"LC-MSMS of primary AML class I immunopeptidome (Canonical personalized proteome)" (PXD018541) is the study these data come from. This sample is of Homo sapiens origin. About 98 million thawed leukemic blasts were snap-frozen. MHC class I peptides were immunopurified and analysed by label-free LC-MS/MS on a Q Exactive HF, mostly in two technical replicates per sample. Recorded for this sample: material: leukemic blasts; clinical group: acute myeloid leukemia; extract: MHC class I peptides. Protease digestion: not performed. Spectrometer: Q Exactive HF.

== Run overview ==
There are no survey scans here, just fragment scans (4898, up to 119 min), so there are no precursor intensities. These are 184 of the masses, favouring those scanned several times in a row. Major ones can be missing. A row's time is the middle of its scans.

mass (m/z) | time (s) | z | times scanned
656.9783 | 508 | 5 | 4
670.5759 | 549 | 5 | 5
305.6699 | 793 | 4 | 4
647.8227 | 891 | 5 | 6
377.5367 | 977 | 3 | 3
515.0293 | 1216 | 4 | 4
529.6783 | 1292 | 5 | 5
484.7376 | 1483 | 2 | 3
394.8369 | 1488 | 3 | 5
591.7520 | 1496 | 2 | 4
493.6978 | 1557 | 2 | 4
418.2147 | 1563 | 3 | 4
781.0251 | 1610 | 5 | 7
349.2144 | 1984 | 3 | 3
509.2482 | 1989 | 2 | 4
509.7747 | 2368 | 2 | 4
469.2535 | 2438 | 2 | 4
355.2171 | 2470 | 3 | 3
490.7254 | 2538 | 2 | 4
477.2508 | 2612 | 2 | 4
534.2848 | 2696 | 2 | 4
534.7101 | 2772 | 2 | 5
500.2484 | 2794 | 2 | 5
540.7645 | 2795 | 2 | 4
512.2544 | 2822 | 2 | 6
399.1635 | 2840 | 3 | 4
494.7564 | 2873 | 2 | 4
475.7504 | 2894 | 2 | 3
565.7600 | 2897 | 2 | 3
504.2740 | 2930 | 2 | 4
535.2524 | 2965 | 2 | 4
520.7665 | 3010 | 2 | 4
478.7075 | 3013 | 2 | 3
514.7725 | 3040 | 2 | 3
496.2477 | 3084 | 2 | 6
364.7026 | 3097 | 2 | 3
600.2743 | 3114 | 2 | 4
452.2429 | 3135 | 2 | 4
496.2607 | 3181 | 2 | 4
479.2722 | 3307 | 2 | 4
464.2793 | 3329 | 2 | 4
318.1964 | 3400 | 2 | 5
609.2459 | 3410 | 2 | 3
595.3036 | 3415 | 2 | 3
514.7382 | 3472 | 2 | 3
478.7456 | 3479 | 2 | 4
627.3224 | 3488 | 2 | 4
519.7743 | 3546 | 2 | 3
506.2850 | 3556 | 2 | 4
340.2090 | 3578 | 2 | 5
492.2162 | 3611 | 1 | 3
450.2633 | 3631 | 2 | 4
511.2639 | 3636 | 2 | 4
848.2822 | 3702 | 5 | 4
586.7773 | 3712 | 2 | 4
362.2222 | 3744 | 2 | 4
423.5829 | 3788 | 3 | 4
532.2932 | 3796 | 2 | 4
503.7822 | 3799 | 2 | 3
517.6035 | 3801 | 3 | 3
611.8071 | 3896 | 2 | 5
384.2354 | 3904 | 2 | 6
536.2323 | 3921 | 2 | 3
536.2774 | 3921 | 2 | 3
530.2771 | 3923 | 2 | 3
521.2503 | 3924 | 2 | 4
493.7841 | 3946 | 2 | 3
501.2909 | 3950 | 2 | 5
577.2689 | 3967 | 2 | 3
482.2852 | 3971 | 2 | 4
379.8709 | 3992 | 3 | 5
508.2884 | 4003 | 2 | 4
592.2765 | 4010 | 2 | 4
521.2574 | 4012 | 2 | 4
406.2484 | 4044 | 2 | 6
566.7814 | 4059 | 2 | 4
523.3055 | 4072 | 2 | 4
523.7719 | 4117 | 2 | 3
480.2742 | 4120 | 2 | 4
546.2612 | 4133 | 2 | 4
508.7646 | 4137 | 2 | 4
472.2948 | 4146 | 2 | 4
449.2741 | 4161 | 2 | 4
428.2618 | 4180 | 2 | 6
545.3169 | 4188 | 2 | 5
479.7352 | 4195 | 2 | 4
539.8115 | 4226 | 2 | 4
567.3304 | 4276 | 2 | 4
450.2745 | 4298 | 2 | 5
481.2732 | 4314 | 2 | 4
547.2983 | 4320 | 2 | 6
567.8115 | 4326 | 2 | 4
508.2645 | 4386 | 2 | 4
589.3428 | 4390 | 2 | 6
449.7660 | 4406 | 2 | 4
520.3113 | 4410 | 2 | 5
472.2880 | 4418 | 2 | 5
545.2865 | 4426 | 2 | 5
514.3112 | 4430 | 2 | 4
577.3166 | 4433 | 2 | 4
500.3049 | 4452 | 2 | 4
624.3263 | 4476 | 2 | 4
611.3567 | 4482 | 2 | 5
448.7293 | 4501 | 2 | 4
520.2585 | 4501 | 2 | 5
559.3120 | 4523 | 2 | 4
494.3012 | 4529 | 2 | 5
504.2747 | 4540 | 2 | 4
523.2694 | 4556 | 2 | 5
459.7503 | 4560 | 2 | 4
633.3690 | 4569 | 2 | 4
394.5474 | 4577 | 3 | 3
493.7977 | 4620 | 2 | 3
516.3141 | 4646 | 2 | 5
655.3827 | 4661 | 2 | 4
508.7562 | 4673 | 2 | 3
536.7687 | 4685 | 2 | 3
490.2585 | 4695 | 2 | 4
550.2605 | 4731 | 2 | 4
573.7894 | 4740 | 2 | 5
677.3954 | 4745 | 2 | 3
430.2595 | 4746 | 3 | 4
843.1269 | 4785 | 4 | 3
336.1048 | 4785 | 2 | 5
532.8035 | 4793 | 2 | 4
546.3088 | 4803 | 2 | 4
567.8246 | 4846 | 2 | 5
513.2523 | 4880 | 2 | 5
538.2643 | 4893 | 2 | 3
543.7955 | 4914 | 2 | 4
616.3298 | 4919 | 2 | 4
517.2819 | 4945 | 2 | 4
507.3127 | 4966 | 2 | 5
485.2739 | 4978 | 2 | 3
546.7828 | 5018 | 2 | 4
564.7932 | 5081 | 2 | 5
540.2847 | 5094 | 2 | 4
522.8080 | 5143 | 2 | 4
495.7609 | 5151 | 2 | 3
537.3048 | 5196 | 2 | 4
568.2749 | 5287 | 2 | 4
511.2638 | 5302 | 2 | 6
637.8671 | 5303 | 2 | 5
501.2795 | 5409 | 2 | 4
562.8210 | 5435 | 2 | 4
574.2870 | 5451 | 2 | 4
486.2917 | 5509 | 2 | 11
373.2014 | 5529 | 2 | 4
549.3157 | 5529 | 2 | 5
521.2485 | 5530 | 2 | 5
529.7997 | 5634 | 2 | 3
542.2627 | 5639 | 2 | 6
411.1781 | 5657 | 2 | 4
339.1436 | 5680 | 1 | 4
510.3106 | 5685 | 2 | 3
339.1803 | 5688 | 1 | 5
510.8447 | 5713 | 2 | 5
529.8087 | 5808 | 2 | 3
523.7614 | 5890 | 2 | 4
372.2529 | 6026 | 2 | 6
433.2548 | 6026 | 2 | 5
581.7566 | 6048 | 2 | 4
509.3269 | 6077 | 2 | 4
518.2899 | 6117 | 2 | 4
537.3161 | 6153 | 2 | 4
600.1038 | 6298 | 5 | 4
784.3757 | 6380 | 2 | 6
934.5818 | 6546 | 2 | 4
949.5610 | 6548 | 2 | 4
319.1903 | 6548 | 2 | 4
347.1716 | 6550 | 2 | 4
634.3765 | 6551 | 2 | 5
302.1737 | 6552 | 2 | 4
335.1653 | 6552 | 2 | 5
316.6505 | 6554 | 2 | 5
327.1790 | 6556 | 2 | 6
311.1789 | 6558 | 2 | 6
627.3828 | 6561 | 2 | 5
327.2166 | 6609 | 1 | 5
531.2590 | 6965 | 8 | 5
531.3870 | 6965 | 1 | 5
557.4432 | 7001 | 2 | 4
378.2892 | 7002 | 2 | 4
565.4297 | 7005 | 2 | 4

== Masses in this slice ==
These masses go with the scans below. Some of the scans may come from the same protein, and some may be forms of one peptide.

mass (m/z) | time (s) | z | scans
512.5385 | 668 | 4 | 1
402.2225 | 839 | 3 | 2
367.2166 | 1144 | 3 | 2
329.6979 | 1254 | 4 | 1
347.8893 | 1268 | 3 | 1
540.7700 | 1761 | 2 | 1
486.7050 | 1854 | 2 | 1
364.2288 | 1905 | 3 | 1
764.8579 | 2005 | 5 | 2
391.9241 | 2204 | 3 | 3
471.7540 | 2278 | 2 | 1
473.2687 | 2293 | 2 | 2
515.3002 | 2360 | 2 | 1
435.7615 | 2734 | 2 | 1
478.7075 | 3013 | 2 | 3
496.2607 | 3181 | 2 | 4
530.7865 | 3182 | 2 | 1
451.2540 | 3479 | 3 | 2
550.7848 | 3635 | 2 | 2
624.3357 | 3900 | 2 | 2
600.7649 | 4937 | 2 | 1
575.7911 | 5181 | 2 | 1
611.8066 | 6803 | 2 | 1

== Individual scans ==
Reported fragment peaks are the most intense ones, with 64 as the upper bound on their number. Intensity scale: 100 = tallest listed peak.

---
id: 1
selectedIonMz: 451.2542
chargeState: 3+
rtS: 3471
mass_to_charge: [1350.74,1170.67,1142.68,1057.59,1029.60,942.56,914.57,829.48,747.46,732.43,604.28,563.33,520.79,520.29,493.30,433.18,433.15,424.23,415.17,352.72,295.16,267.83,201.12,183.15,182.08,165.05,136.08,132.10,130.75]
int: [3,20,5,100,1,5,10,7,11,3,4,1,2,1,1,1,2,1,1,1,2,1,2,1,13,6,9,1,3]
Peptide candidates:
* RRAKGYPIDLY - 0.99
Source protein: Integrin beta-2 (ITGB2, P05107)
Fragment assignments: 182.08 [y1], 295.16 [y2], 732.43 [b6], 829.48 [b7], 942.56 [b8], 1057.59 [b9], 1170.67 [b10], 520.29 [b9-H2O++], 520.79 [b9-NH3++], 914.57 [a8], 1029.60 [a9], 1142.68 [a10], 136.08 [imm Y]

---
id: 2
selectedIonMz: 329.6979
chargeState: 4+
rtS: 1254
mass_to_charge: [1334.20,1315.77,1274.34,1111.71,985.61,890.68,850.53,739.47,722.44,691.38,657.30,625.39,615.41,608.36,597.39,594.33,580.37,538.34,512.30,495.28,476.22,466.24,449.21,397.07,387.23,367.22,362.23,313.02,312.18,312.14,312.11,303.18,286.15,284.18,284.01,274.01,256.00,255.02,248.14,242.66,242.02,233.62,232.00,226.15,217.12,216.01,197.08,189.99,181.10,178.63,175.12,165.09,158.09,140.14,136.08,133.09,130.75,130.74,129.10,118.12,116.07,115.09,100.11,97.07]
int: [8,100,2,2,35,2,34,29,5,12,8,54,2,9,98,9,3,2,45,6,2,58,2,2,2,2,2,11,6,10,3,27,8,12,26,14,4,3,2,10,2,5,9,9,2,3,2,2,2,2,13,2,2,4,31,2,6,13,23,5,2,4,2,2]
Peptide candidates:
* RRAQLPKYQR - 0.99
Source protein: BUB3-interacting and GLEBS motif-containing protein ZNF207 (ZNF207, O43670)
Fragment assignments: 175.12 [y1], 303.18 [y2], 466.24 [y3], 233.62 [y3++], 594.33 [y4], 691.38 [y5], 387.23 [y9+++], 512.30 [b4], 625.39 [b5], 722.44 [b6], 850.53 [b7], 158.09 [y1-NH3], 286.15 [y2-NH3], 449.21 [y3-NH3], 367.22 [b3-NH3], 495.28 [b4-NH3], 248.14 [b4-NH3++], 608.36 [b5-NH3], 597.39 [a5], 1315.77 [prec], 136.08 [imm Y]

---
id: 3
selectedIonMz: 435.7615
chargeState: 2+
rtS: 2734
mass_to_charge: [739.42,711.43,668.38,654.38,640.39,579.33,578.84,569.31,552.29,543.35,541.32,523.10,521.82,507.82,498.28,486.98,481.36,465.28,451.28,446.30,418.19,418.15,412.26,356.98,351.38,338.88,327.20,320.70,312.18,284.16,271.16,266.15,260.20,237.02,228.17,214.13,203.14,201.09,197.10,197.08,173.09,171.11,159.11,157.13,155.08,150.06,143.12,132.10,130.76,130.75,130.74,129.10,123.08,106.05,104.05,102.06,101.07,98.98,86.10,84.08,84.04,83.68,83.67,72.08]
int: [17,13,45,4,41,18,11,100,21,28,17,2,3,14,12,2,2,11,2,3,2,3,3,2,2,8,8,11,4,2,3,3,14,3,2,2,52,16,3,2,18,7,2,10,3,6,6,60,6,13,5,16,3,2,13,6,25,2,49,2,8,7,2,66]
Peptide candidates:
* GRVGQAVAL - 0.98
Source protein: C-terminal-binding protein 1 (CTBP1, Q13363)
Fragment assignments: 132.10 [y1], 203.14 [y2], 214.13 [b2], 498.28 [b5], 569.31 [b6], 668.38 [b7], 739.42 [b8], 197.10 [b2-NH3], 552.29 [b6-NH3], 541.32 [a6], 640.39 [a7], 711.43 [a8], 143.12 [internal AV-CO], 171.11 [internal AV], 72.08 [imm V], 84.04 [imm Q-NH3], 86.10 [imm L/I], 101.07 [imm Q]

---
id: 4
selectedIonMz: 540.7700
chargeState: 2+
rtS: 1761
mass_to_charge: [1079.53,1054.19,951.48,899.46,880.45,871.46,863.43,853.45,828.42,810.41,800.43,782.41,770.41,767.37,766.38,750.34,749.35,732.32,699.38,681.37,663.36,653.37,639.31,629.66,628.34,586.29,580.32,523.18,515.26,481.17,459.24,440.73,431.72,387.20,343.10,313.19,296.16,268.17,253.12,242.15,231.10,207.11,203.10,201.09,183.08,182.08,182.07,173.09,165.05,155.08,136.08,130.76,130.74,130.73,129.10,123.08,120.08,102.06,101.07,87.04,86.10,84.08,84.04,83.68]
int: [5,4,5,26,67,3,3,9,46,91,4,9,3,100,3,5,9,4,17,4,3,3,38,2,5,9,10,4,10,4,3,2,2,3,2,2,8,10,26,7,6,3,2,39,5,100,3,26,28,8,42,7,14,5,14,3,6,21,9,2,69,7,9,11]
Peptide candidates:
* EAIQRTEAY - 0.99
Source protein: Protein transport protein Sec16A (SEC16A, O15027)
Fragment assignments: 182.08 [y1], 253.12 [y2], 639.31 [y5], 767.37 [y6], 880.45 [y7], 440.73 [y7++], 951.48 [y8], 201.09 [b2], 699.38 [b6], 828.42 [b7], 899.46 [b8], 749.35 [y6-H2O], 750.34 [y6-NH3], 863.43 [y7-NH3], 431.72 [y7-H2O++], 183.08 [b2-H2O], 296.16 [b3-H2O], 580.32 [b5-H2O], 681.37 [b6-H2O], 810.41 [b7-H2O], 102.06 [a1], 173.09 [a2], 800.43 [a7], 871.46 [a8], 203.10 [internal TE-CO], 231.10 [internal TE], 242.15 [internal IQ], 313.19 [internal AIQ], 387.20 [internal RTE], 515.26 [internal QRTE], 84.04 [imm E-H2O], 86.10 [imm L/I], 101.07 [imm Q], 136.08 [imm Y]

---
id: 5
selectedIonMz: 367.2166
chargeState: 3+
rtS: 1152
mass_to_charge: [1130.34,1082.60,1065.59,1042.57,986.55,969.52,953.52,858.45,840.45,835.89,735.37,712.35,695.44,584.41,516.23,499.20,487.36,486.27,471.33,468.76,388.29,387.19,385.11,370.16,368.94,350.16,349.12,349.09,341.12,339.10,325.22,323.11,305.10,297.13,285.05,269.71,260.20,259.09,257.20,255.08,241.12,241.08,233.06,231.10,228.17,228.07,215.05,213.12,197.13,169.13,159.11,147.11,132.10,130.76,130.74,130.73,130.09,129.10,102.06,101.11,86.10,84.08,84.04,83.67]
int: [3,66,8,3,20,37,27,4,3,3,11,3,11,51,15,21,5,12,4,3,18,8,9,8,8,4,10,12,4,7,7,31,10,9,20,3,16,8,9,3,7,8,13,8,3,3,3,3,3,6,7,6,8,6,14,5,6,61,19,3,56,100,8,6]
Peptide candidates:
* KEEEPVKKI - 0.99
Source protein: Heterogeneous nuclear ribonucleoprotein D0 (HNRNPD, Q14103)
Fragment assignments: 132.10 [y1], 260.20 [y2], 388.29 [y3], 487.36 [y4], 584.41 [y5], 486.27 [y8++], 387.19 [b3], 516.23 [b4], 712.35 [b6], 840.45 [b7], 695.44 [y6-H2O], 953.52 [y8-H2O], 241.12 [b2-NH3], 370.16 [b3-NH3], 499.20 [b4-NH3], 101.11 [a1], 325.22 [internal PVK], 84.04 [imm E-H2O], 84.08 [imm K-NH3], 86.10 [imm L/I], 102.06 [imm E]

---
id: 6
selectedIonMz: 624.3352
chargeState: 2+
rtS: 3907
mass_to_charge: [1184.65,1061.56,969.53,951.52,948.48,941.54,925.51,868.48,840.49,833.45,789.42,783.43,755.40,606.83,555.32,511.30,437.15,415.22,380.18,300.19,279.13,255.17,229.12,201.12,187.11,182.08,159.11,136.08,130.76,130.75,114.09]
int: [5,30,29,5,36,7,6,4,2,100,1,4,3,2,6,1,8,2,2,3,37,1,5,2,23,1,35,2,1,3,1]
Peptide candidates:
* SVIDPSRITPY - 0.99
Source protein: Caspase recruitment domain-containing protein 9 (CARD9, Q9H257)
Fragment assignments: 182.08 [y1], 279.13 [y2], 380.18 [y3], 833.45 [y7], 948.48 [y8], 1061.56 [y9], 187.11 [b2], 300.19 [b3], 415.22 [b4], 755.40 [b7], 868.48 [b8], 969.53 [b9], 951.52 [b9-H2O], 159.11 [a2], 840.49 [a8], 941.54 [a9], 201.12 [internal ID-CO], 229.12 [internal ID], 555.32 [internal PSRIT], 136.08 [imm Y]

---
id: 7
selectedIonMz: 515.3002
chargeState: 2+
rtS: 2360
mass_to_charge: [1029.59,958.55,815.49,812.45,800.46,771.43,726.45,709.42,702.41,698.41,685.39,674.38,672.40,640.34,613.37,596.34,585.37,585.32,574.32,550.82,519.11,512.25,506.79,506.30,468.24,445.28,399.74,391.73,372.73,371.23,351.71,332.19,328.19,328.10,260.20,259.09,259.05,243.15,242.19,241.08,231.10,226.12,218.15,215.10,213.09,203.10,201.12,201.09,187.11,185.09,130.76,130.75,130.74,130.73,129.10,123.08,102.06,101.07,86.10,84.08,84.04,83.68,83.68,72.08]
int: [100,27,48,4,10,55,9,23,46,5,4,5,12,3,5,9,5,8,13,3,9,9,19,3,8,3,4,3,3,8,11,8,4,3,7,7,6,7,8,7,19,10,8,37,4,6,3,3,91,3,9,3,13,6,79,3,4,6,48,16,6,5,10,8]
Peptide candidates:
* DVIKEINKA - 0.99
Source protein: SKA complex subunit 1 (SKA1, Q96BD8)
Fragment assignments: 218.15 [y2], 332.19 [y3], 445.28 [y4], 574.32 [y5], 702.41 [y6], 351.71 [y6++], 815.49 [y7], 215.10 [b2], 328.19 [b3], 585.32 [b5], 698.41 [b6], 812.45 [b7], 201.12 [y2-NH3], 685.39 [y6-NH3], 399.74 [y7-NH3++], 187.11 [a2], 506.30 [prec-H2O++], 506.79 [prec-NH3++], 1029.59 [prec], 242.19 [internal IK], 243.15 [internal NK], 371.23 [internal IKE], 72.08 [imm V], 84.04 [imm E-H2O], 84.08 [imm K-NH3], 86.10 [imm L/I], 102.06 [imm E]

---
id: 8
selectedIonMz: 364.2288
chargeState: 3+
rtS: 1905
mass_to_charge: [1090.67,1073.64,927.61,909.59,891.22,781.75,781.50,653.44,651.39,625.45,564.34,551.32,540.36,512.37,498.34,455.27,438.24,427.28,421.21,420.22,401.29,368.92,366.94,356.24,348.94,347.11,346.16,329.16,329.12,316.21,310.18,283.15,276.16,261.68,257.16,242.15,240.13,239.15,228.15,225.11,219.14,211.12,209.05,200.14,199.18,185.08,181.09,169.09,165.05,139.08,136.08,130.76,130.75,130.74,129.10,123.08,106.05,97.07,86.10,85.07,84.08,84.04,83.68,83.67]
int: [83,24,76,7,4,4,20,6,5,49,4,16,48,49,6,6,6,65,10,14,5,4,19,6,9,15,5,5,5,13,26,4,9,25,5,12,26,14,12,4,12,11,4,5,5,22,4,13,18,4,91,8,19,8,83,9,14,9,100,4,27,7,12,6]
Peptide candidates:
* ARAKLLQKY - 0.99
Source protein: Eukaryotic translation initiation factor 4 gamma 1 (EIF4G1, Q04637)
Fragment assignments: 310.18 [y2], 438.24 [y3], 551.32 [y4], 276.16 [y4++], 228.15 [b2], 427.28 [b4], 540.36 [b5], 653.44 [b6], 781.50 [b7], 420.22 [y3-H2O], 421.21 [y3-NH3], 211.12 [b2-NH3], 261.68 [b5-H2O++], 512.37 [a5], 625.45 [a6], 1090.67 [prec], 356.24 [internal RAK], 84.04 [imm Q-NH3], 84.08 [imm K-NH3], 86.10 [imm L/I], 136.08 [imm Y]

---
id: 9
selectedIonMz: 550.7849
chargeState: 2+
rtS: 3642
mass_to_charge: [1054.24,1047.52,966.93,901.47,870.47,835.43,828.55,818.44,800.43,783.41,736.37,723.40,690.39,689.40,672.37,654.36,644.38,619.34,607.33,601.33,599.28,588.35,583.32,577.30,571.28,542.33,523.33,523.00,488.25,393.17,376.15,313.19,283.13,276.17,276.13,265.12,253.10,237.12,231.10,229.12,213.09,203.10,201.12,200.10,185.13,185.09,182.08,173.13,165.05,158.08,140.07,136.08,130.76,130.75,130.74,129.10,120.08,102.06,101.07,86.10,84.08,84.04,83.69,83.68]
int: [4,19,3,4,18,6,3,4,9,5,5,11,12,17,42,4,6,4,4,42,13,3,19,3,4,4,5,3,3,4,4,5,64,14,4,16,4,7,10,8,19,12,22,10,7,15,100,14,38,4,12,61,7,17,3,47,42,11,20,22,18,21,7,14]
Peptide candidates:
* ETFKLAQTY - 0.99
Source protein: Amyloid protein-binding protein 2 (APPBP2, Q92624)
Fragment assignments: 182.08 [y1], 283.13 [y2], 723.40 [y6], 870.47 [y7], 231.10 [b2], 619.34 [b5], 818.44 [b7], 265.12 [y2-H2O], 393.17 [y3-H2O], 577.30 [y5-H2O], 213.09 [b2-H2O], 488.25 [b4-H2O], 601.33 [b5-H2O], 672.37 [b6-H2O], 800.43 [b7-H2O], 102.06 [a1], 203.10 [a2], 185.13 [internal LA], 200.10 [internal AQ], 276.17 [internal FK], 313.19 [internal LAQ], 84.04 [imm E-H2O], 84.08 [imm K-NH3], 86.10 [imm L/I], 101.07 [imm Q], 120.08 [imm F], 136.08 [imm Y]

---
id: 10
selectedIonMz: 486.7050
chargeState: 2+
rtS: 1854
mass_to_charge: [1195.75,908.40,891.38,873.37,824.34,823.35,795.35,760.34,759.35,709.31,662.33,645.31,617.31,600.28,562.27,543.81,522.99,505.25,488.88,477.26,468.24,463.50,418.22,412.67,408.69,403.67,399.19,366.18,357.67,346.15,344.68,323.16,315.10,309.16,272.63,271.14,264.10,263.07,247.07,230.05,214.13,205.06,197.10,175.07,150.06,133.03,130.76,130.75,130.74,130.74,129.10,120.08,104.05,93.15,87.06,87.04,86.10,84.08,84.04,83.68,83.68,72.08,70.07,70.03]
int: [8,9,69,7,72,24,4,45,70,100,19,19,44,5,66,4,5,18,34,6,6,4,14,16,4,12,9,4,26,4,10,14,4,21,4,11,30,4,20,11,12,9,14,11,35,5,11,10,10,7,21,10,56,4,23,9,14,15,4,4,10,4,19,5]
Peptide candidates:
* GRFGSGM[Oxidation]NM - 0.99
Source protein: Heterogeneous nuclear ribonucleoprotein M (HNRNPM, P52272)
Fragment assignments: 150.06 [y1], 264.10 [y2], 214.13 [b2], 418.22 [b4], 505.25 [b5], 562.27 [b6], 709.31 [b7], 823.35 [b8], 247.07 [y2-NH3], 197.10 [b2-NH3], 272.63 [b6-H2O++], 645.31 [b7-CH4SO], 346.15 [b7-H2O++], 759.35 [b8-CH4SO], 403.67 [b8-NH3++], 477.26 [a5], 795.35 [a8], 87.06 [imm N], 104.05 [imm M], 120.08 [imm F]

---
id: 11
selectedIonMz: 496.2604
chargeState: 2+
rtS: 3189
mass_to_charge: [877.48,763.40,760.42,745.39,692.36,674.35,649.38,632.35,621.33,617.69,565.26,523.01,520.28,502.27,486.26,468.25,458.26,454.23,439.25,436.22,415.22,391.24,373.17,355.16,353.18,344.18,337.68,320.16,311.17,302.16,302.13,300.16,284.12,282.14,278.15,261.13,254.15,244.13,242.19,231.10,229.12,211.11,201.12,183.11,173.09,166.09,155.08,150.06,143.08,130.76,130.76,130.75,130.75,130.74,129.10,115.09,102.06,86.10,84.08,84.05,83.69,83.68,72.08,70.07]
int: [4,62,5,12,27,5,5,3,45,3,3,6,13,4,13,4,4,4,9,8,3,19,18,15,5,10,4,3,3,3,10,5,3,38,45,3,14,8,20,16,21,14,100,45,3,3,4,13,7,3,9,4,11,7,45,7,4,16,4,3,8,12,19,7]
Peptide candidates:
* EVAATEIKM - 0.99
Source protein: Heterogeneous nuclear ribonucleoprotein M (HNRNPM, P52272)
Fragment assignments: 150.06 [y1], 278.15 [y2], 391.24 [y3], 520.28 [y4], 621.33 [y5], 311.17 [y5++], 692.36 [y6], 763.40 [y7], 229.12 [b2], 300.16 [b3], 261.13 [y2-NH3], 502.27 [y4-H2O], 302.16 [y5-H2O++], 674.35 [y6-H2O], 337.68 [y6-H2O++], 745.39 [y7-H2O], 211.11 [b2-H2O], 282.14 [b3-H2O], 353.18 [b4-H2O], 454.23 [b5-H2O], 102.06 [a1], 201.12 [a2], 115.09 [internal AA-CO], 143.08 [internal AA], 155.08 [internal AT-H2O], 173.09 [internal AT], 231.10 [internal TE], 242.19 [internal IK], 244.13 [internal AAT], 284.12 [internal ATE-H2O], 302.13 [internal ATE], 344.18 [internal TEI], 373.17 [internal AATE], 415.22 [internal ATEI], 72.08 [imm V], 84.05 [imm E-H2O], 84.08 [imm K-NH3], 86.10 [imm L/I]

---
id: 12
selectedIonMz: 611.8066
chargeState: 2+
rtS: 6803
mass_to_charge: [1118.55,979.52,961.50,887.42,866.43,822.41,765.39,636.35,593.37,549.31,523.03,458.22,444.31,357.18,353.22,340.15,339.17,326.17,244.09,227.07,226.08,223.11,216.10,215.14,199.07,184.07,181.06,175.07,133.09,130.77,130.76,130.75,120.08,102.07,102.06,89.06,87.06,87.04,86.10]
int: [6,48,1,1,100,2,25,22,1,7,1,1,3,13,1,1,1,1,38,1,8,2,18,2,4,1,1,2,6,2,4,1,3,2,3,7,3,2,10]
Peptide candidates:
* NEITESGRIGF - 0.99
Source protein: Integrin beta-2 (ITGB2, P05107)
Fragment assignments: 223.11 [y2], 549.31 [y5], 636.35 [y6], 765.39 [y7], 866.43 [y8], 979.52 [y9], 244.09 [b2], 357.18 [b3], 458.22 [b4], 887.42 [b8], 961.50 [y9-H2O], 226.08 [b2-H2O], 227.07 [b2-NH3], 339.17 [b3-H2O], 340.15 [b3-NH3], 87.06 [a1], 216.10 [a2], 215.14 [internal IT], 86.10 [imm L/I], 102.06 [imm E], 120.08 [imm F]

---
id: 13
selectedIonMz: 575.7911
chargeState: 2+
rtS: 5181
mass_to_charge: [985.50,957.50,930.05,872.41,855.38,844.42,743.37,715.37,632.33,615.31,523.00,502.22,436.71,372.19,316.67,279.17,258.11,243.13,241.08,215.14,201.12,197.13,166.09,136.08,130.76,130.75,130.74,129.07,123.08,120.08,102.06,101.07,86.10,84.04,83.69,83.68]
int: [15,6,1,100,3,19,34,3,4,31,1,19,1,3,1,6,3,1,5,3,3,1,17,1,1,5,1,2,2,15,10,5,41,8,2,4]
Peptide candidates:
* RETDLQELF - 0.90
Source protein: Eukaryotic translation initiation factor 3 subunit G (EIF3G, O75821)
Fragment assignments: 166.09 [y1], 279.17 [y2], 502.22 [b4], 615.31 [b5], 743.37 [b6], 372.19 [b6++], 872.41 [b7], 436.71 [b7++], 985.50 [b8], 632.33 [y5-NH3], 855.38 [b7-NH3], 715.37 [a6], 844.42 [a7], 957.50 [a8], 215.14 [internal EL-CO], 243.13 [internal EL], 258.11 [internal QE], 84.04 [imm E-H2O], 86.10 [imm L/I], 101.07 [imm Q], 102.06 [imm E], 120.08 [imm F]

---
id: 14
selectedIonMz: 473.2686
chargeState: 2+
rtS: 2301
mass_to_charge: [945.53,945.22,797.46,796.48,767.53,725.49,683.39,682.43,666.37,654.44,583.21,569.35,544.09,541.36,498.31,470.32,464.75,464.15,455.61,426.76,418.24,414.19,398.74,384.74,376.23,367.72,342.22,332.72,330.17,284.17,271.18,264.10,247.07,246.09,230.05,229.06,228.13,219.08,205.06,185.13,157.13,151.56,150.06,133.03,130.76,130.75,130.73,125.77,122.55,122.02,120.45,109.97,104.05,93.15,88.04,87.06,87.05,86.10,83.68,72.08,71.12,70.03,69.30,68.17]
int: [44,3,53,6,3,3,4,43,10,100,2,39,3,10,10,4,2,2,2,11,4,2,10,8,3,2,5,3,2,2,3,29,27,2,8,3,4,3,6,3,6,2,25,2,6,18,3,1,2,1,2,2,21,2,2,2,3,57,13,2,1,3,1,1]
Peptide candidates:
* GRKGVAINM - 0.99
Source protein: Eukaryotic initiation factor 4A-I (EIF4A1, P60842)
Fragment assignments: 150.06 [y1], 264.10 [y2], 342.22 [b3], 498.31 [b5], 569.35 [b6], 682.43 [b7], 796.48 [b8], 398.74 [b8++], 246.09 [y2-H2O], 247.07 [y2-NH3], 332.72 [b7-H2O++], 470.32 [a5], 541.36 [a6], 654.44 [a7], 464.75 [prec-NH3++], 945.53 [prec], 157.13 [internal AI-CO], 185.13 [internal AI], 228.13 [internal IN], 72.08 [imm V], 86.10 [imm L/I], 87.06 [imm N], 104.05 [imm M]

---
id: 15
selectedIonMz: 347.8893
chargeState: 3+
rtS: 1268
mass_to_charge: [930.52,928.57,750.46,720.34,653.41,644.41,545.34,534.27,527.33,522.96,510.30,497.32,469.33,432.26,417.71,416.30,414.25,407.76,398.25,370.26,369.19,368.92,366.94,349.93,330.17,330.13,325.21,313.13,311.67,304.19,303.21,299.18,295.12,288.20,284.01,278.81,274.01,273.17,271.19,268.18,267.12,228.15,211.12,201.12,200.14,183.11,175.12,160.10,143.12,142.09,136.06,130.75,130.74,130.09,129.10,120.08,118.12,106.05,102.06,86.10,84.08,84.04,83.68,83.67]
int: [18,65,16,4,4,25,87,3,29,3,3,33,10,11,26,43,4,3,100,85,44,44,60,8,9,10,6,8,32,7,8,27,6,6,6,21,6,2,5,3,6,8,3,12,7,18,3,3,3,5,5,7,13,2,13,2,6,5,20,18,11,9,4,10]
Peptide candidates:
* ARAVVEKRL - 0.99
Source protein: Protein CutA (CUTA, O60888)
Fragment assignments: 288.20 [y2], 416.30 [y3], 545.34 [y4], 273.17 [y4++], 644.41 [y5], 407.76 [y7++], 228.15 [b2], 299.18 [b3], 398.25 [b4], 497.32 [b5], 200.14 [y3-NH3++], 527.33 [y4-H2O], 211.12 [b2-NH3], 271.19 [a3], 370.26 [a4], 469.33 [a5], 414.25 [internal EKR], 84.04 [imm E-H2O], 84.08 [imm K-NH3], 86.10 [imm L/I], 102.06 [imm E]

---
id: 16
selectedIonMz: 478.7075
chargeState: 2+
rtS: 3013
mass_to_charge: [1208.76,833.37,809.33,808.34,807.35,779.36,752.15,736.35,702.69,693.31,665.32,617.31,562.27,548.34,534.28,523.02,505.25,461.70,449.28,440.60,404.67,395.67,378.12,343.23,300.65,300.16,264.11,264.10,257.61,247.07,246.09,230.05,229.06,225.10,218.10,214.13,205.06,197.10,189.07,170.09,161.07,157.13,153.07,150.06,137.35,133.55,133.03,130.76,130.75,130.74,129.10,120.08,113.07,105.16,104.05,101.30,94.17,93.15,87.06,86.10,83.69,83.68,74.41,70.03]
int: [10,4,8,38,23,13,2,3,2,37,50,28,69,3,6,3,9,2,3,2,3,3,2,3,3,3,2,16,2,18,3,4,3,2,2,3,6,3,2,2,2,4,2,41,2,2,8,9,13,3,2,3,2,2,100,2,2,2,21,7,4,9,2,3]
Against scan 10, the neutral mass is about 16.00 Da lighter. Recurring here: scan 10's b2, b5, b6, y1 and y2. Shifted by that mass: that scan's b7 to 693.31, b8 to 807.35.
Peptide candidates:
* GRFGSGMNM - 0.99
Source protein: Heterogeneous nuclear ribonucleoprotein M (HNRNPM, P52272)
Fragment assignments: 150.06 [y1], 264.10 [y2], 214.13 [b2], 505.25 [b5], 562.27 [b6], 693.31 [b7], 807.35 [b8], 246.09 [y2-H2O], 247.07 [y2-NH3], 378.12 [y3-NH3], 197.10 [b2-NH3], 395.67 [b8-NH3++], 665.32 [a7], 779.36 [a8], 161.07 [internal GM-CO], 189.07 [internal GM], 87.06 [imm N], 104.05 [imm M], 120.08 [imm F]

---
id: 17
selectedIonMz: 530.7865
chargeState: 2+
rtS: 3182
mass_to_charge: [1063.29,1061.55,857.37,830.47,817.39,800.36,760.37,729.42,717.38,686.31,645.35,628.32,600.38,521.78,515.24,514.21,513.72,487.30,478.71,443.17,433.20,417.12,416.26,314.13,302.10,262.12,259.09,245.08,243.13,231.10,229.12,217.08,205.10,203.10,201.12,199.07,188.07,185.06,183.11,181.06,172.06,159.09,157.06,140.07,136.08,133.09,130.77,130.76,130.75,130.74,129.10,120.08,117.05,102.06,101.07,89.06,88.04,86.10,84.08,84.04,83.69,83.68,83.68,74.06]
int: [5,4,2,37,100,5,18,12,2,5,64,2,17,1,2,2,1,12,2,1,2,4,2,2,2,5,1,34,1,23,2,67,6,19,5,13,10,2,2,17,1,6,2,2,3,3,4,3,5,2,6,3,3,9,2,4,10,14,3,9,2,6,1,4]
Peptide candidates:
* TETELAQRL - 0.99
Source protein: Lysosomal-trafficking regulator (LYST, Q99698)
Fragment assignments: 416.26 [y3], 487.30 [y4], 600.38 [y5], 729.42 [y6], 830.47 [y7], 231.10 [b2], 314.13 [b3-H2O], 443.17 [b4-H2O], 74.06 [a1], 203.10 [a2], 521.78 [prec-H2O++], 84.04 [imm E-H2O], 86.10 [imm L/I], 101.07 [imm Q], 102.06 [imm E]
Likely interfering peptide: DEGDLRNGW, charge 2, m/z 531.24; its peaks: 205.10 [y1], 245.08 [b2], 262.12 [y2], 302.10 [b3], 417.12 [b4], 645.35 [y5], 686.31 [b6], 760.37 [y6], 817.39 [y7], 857.37 [b8]

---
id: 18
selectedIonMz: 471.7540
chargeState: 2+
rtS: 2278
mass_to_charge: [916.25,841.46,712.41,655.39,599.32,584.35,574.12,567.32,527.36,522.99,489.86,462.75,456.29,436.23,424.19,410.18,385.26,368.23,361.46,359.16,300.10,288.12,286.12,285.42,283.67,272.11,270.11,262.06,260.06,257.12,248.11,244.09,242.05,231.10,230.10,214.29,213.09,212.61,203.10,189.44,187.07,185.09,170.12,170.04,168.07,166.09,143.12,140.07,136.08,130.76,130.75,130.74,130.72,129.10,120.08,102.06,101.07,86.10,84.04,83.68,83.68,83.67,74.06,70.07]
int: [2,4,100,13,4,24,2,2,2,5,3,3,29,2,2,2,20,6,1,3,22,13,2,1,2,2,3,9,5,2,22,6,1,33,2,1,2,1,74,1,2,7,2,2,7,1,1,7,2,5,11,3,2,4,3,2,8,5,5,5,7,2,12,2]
Peptide candidates:
* TEGAQAPRL - 0.99
Source protein: Properdin (CFP, P27918)
Fragment assignments: 385.26 [y3], 456.29 [y4], 584.35 [y5], 655.39 [y6], 712.41 [y7], 841.46 [y8], 231.10 [b2], 288.12 [b3], 359.16 [b4], 368.23 [y3-NH3], 567.32 [y5-NH3], 213.09 [b2-H2O], 270.11 [b3-H2O], 74.06 [a1], 203.10 [a2], 462.75 [prec-H2O++], 187.07 [internal EG], 257.12 [internal GAQ], 70.07 [imm P], 84.04 [imm E-H2O], 86.10 [imm L/I], 101.07 [imm Q], 102.06 [imm E]

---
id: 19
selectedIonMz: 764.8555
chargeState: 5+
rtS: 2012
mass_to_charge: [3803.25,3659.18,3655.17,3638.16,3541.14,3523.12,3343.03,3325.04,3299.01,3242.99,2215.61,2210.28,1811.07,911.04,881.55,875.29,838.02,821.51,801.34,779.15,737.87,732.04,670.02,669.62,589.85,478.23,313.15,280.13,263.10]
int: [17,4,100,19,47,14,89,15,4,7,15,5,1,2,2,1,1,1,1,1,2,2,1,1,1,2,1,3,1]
Peptide candidates: not identified

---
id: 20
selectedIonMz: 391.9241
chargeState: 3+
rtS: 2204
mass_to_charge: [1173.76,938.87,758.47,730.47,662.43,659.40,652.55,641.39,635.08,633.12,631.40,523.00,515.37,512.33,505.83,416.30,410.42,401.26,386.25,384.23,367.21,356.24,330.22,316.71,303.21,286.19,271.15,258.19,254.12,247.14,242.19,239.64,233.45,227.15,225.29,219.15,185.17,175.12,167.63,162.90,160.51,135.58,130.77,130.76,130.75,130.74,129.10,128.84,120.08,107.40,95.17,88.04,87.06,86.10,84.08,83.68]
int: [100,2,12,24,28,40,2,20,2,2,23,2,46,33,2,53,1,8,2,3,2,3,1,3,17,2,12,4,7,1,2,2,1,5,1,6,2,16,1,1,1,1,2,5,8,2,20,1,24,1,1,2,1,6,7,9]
Peptide candidates:
* NRIKFVIKR - 0.99
Source protein: General transcription factor II-I (GTF2I, P78347)
Fragment assignments: 175.12 [y1], 303.21 [y2], 416.30 [y3], 515.37 [y4], 258.19 [y4++], 662.43 [y5], 271.15 [b2], 384.23 [b3], 512.33 [b4], 659.40 [b5], 758.47 [b6], 286.19 [y2-NH3], 254.12 [b2-NH3], 367.21 [b3-NH3], 641.39 [b5-H2O], 87.06 [a1], 356.24 [a3], 631.40 [a5], 730.47 [a6], 386.25 [prec-NH3+++], 1173.76 [prec], 219.15 [internal FV-CO], 242.19 [internal IK], 247.14 [internal FV], 84.08 [imm K-NH3], 86.10 [imm L/I], 120.08 [imm F]

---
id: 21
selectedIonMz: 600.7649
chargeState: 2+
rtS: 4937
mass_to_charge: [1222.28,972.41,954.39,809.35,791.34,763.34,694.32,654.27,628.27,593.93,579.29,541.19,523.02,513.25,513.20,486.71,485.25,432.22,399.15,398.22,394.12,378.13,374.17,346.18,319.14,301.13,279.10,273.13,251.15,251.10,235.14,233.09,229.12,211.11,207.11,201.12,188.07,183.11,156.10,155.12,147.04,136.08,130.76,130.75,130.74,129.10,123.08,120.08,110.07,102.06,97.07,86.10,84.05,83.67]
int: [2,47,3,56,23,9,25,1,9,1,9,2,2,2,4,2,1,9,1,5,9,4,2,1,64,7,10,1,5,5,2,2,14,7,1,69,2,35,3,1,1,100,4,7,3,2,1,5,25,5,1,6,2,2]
Peptide candidates:
* EVYDDFLHY - 0.99
Source protein: Dipeptidyl peptidase 1 (CTSC, P53634)
Fragment assignments: 319.14 [y2], 432.22 [y3], 579.29 [y4], 694.32 [y5], 809.35 [y6], 972.41 [y7], 486.71 [y7++], 229.12 [b2], 301.13 [y2-H2O], 791.34 [y6-H2O], 954.39 [y7-H2O], 211.11 [b2-H2O], 374.17 [b3-H2O], 102.06 [a1], 201.12 [a2], 251.10 [internal YD-CO], 251.15 [internal LH], 279.10 [internal YD], 378.13 [internal DDF], 394.12 [internal YDD], 398.22 [internal FLH], 513.25 [internal DFLH], 541.19 [internal YDDF], 84.05 [imm E-H2O], 86.10 [imm L/I], 110.07 [imm H], 120.08 [imm F], 136.08 [imm Y]

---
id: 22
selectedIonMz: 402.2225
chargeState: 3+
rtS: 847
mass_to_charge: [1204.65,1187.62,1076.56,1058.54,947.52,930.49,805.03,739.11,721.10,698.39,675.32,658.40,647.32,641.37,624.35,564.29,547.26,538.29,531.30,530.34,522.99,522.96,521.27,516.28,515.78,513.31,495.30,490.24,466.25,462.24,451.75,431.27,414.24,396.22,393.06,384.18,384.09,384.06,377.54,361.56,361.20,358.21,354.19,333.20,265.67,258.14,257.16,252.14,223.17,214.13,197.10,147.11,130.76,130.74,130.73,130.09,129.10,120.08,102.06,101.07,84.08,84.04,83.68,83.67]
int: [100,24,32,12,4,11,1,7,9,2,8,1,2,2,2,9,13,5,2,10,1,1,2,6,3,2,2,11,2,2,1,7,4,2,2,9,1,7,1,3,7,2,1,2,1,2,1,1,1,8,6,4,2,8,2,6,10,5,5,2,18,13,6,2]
Peptide candidates:
* GRFEGQVRQK - 0.99
Source protein: Menin (MEN1, O00255)
Fragment assignments: 147.11 [y1], 431.27 [y3], 530.34 [y4], 265.67 [y4++], 658.40 [y5], 358.21 [y6++], 214.13 [b2], 361.20 [b3], 490.24 [b4], 547.26 [b5], 675.32 [b6], 930.49 [b8], 1058.54 [b9], 129.10 [y1-H2O], 130.09 [y1-NH3], 258.14 [y2-NH3], 414.24 [y3-NH3], 513.31 [y4-NH3], 257.16 [y4-NH3++], 641.37 [y5-NH3], 698.39 [y6-NH3], 197.10 [b2-NH3], 521.27 [b9-NH3++], 333.20 [a3], 462.24 [a4], 647.32 [a6], 396.22 [prec-H2O+++], 1204.65 [prec], 84.04 [imm E-H2O], 84.08 [imm K-NH3], 101.07 [imm Q], 102.06 [imm E], 120.08 [imm F]

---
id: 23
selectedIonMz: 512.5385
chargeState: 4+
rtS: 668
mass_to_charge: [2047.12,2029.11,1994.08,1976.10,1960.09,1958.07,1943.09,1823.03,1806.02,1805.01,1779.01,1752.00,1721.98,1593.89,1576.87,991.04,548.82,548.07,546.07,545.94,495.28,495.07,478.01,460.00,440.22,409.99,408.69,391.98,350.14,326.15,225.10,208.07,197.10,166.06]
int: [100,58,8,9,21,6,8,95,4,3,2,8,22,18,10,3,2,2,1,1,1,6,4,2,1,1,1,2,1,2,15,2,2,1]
Peptide candidates:
* SHTKPYVRSKGRKFERA - 0.90
Source protein: Large ribosomal subunit protein eL18 (RPL18, Q07020)
Fragment assignments: 1593.89 [y13], 1721.98 [y14], 1823.03 [y15], 1960.09 [y16], 225.10 [b2], 326.15 [b3], 1958.07 [b16], 1576.87 [y13-NH3], 1805.01 [y15-H2O], 1806.02 [y15-NH3], 197.10 [a2], 2047.12 [prec]

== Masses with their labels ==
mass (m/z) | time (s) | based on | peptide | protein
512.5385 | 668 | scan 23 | SHTKPYVRSKGRKFERA | RPL18
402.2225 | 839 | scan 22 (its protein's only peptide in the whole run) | GRFEGQVRQK | MEN1 (rests on one peptide)
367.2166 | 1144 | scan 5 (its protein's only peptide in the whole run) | KEEEPVKKI | HNRNPD (rests on one peptide)
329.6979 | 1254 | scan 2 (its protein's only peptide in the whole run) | RRAQLPKYQR | ZNF207 (rests on one peptide)
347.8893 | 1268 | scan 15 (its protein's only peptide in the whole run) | ARAVVEKRL | CUTA (rests on one peptide)
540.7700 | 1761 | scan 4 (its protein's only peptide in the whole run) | EAIQRTEAY | SEC16A (rests on one peptide)
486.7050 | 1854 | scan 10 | GRFGSGM[Oxidation]NM | HNRNPM
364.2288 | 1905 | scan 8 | ARAKLLQKY | EIF4G1
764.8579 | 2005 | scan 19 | not assigned | -
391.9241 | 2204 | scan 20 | NRIKFVIKR | GTF2I
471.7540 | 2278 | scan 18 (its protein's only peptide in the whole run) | TEGAQAPRL | CFP (rests on one peptide)
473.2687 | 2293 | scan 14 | GRKGVAINM | EIF4A1
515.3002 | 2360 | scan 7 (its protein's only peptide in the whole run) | DVIKEINKA | SKA1 (rests on one peptide)
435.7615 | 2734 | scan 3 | GRVGQAVAL | CTBP1
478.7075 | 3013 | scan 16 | GRFGSGMNM | HNRNPM
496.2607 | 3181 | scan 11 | EVAATEIKM | HNRNPM
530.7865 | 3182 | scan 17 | TETELAQRL | LYST
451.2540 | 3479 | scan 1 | RRAKGYPIDLY | ITGB2
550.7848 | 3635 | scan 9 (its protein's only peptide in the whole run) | ETFKLAQTY | APPBP2 (rests on one peptide)
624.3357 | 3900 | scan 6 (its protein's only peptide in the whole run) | SVIDPSRITPY | CARD9 (rests on one peptide)
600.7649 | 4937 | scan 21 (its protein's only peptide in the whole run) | EVYDDFLHY | CTSC (rests on one peptide)
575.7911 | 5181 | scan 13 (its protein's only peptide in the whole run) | RETDLQELF | EIF3G (rests on one peptide)
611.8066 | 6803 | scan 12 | NEITESGRIGF | ITGB2

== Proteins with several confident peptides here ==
- Scans 1 and 12: 2 peptides of Integrin beta-2 (ITGB2, P05107). These scans cover residues 120-130 and 158-168 of its 769 residues.
- Scans 10, 11 and 16: 2 peptides of Heterogeneous nuclear ribonucleoprotein M (HNRNPM, P52272). These scans cover residues 10-18 and 361-369 of its 730 residues.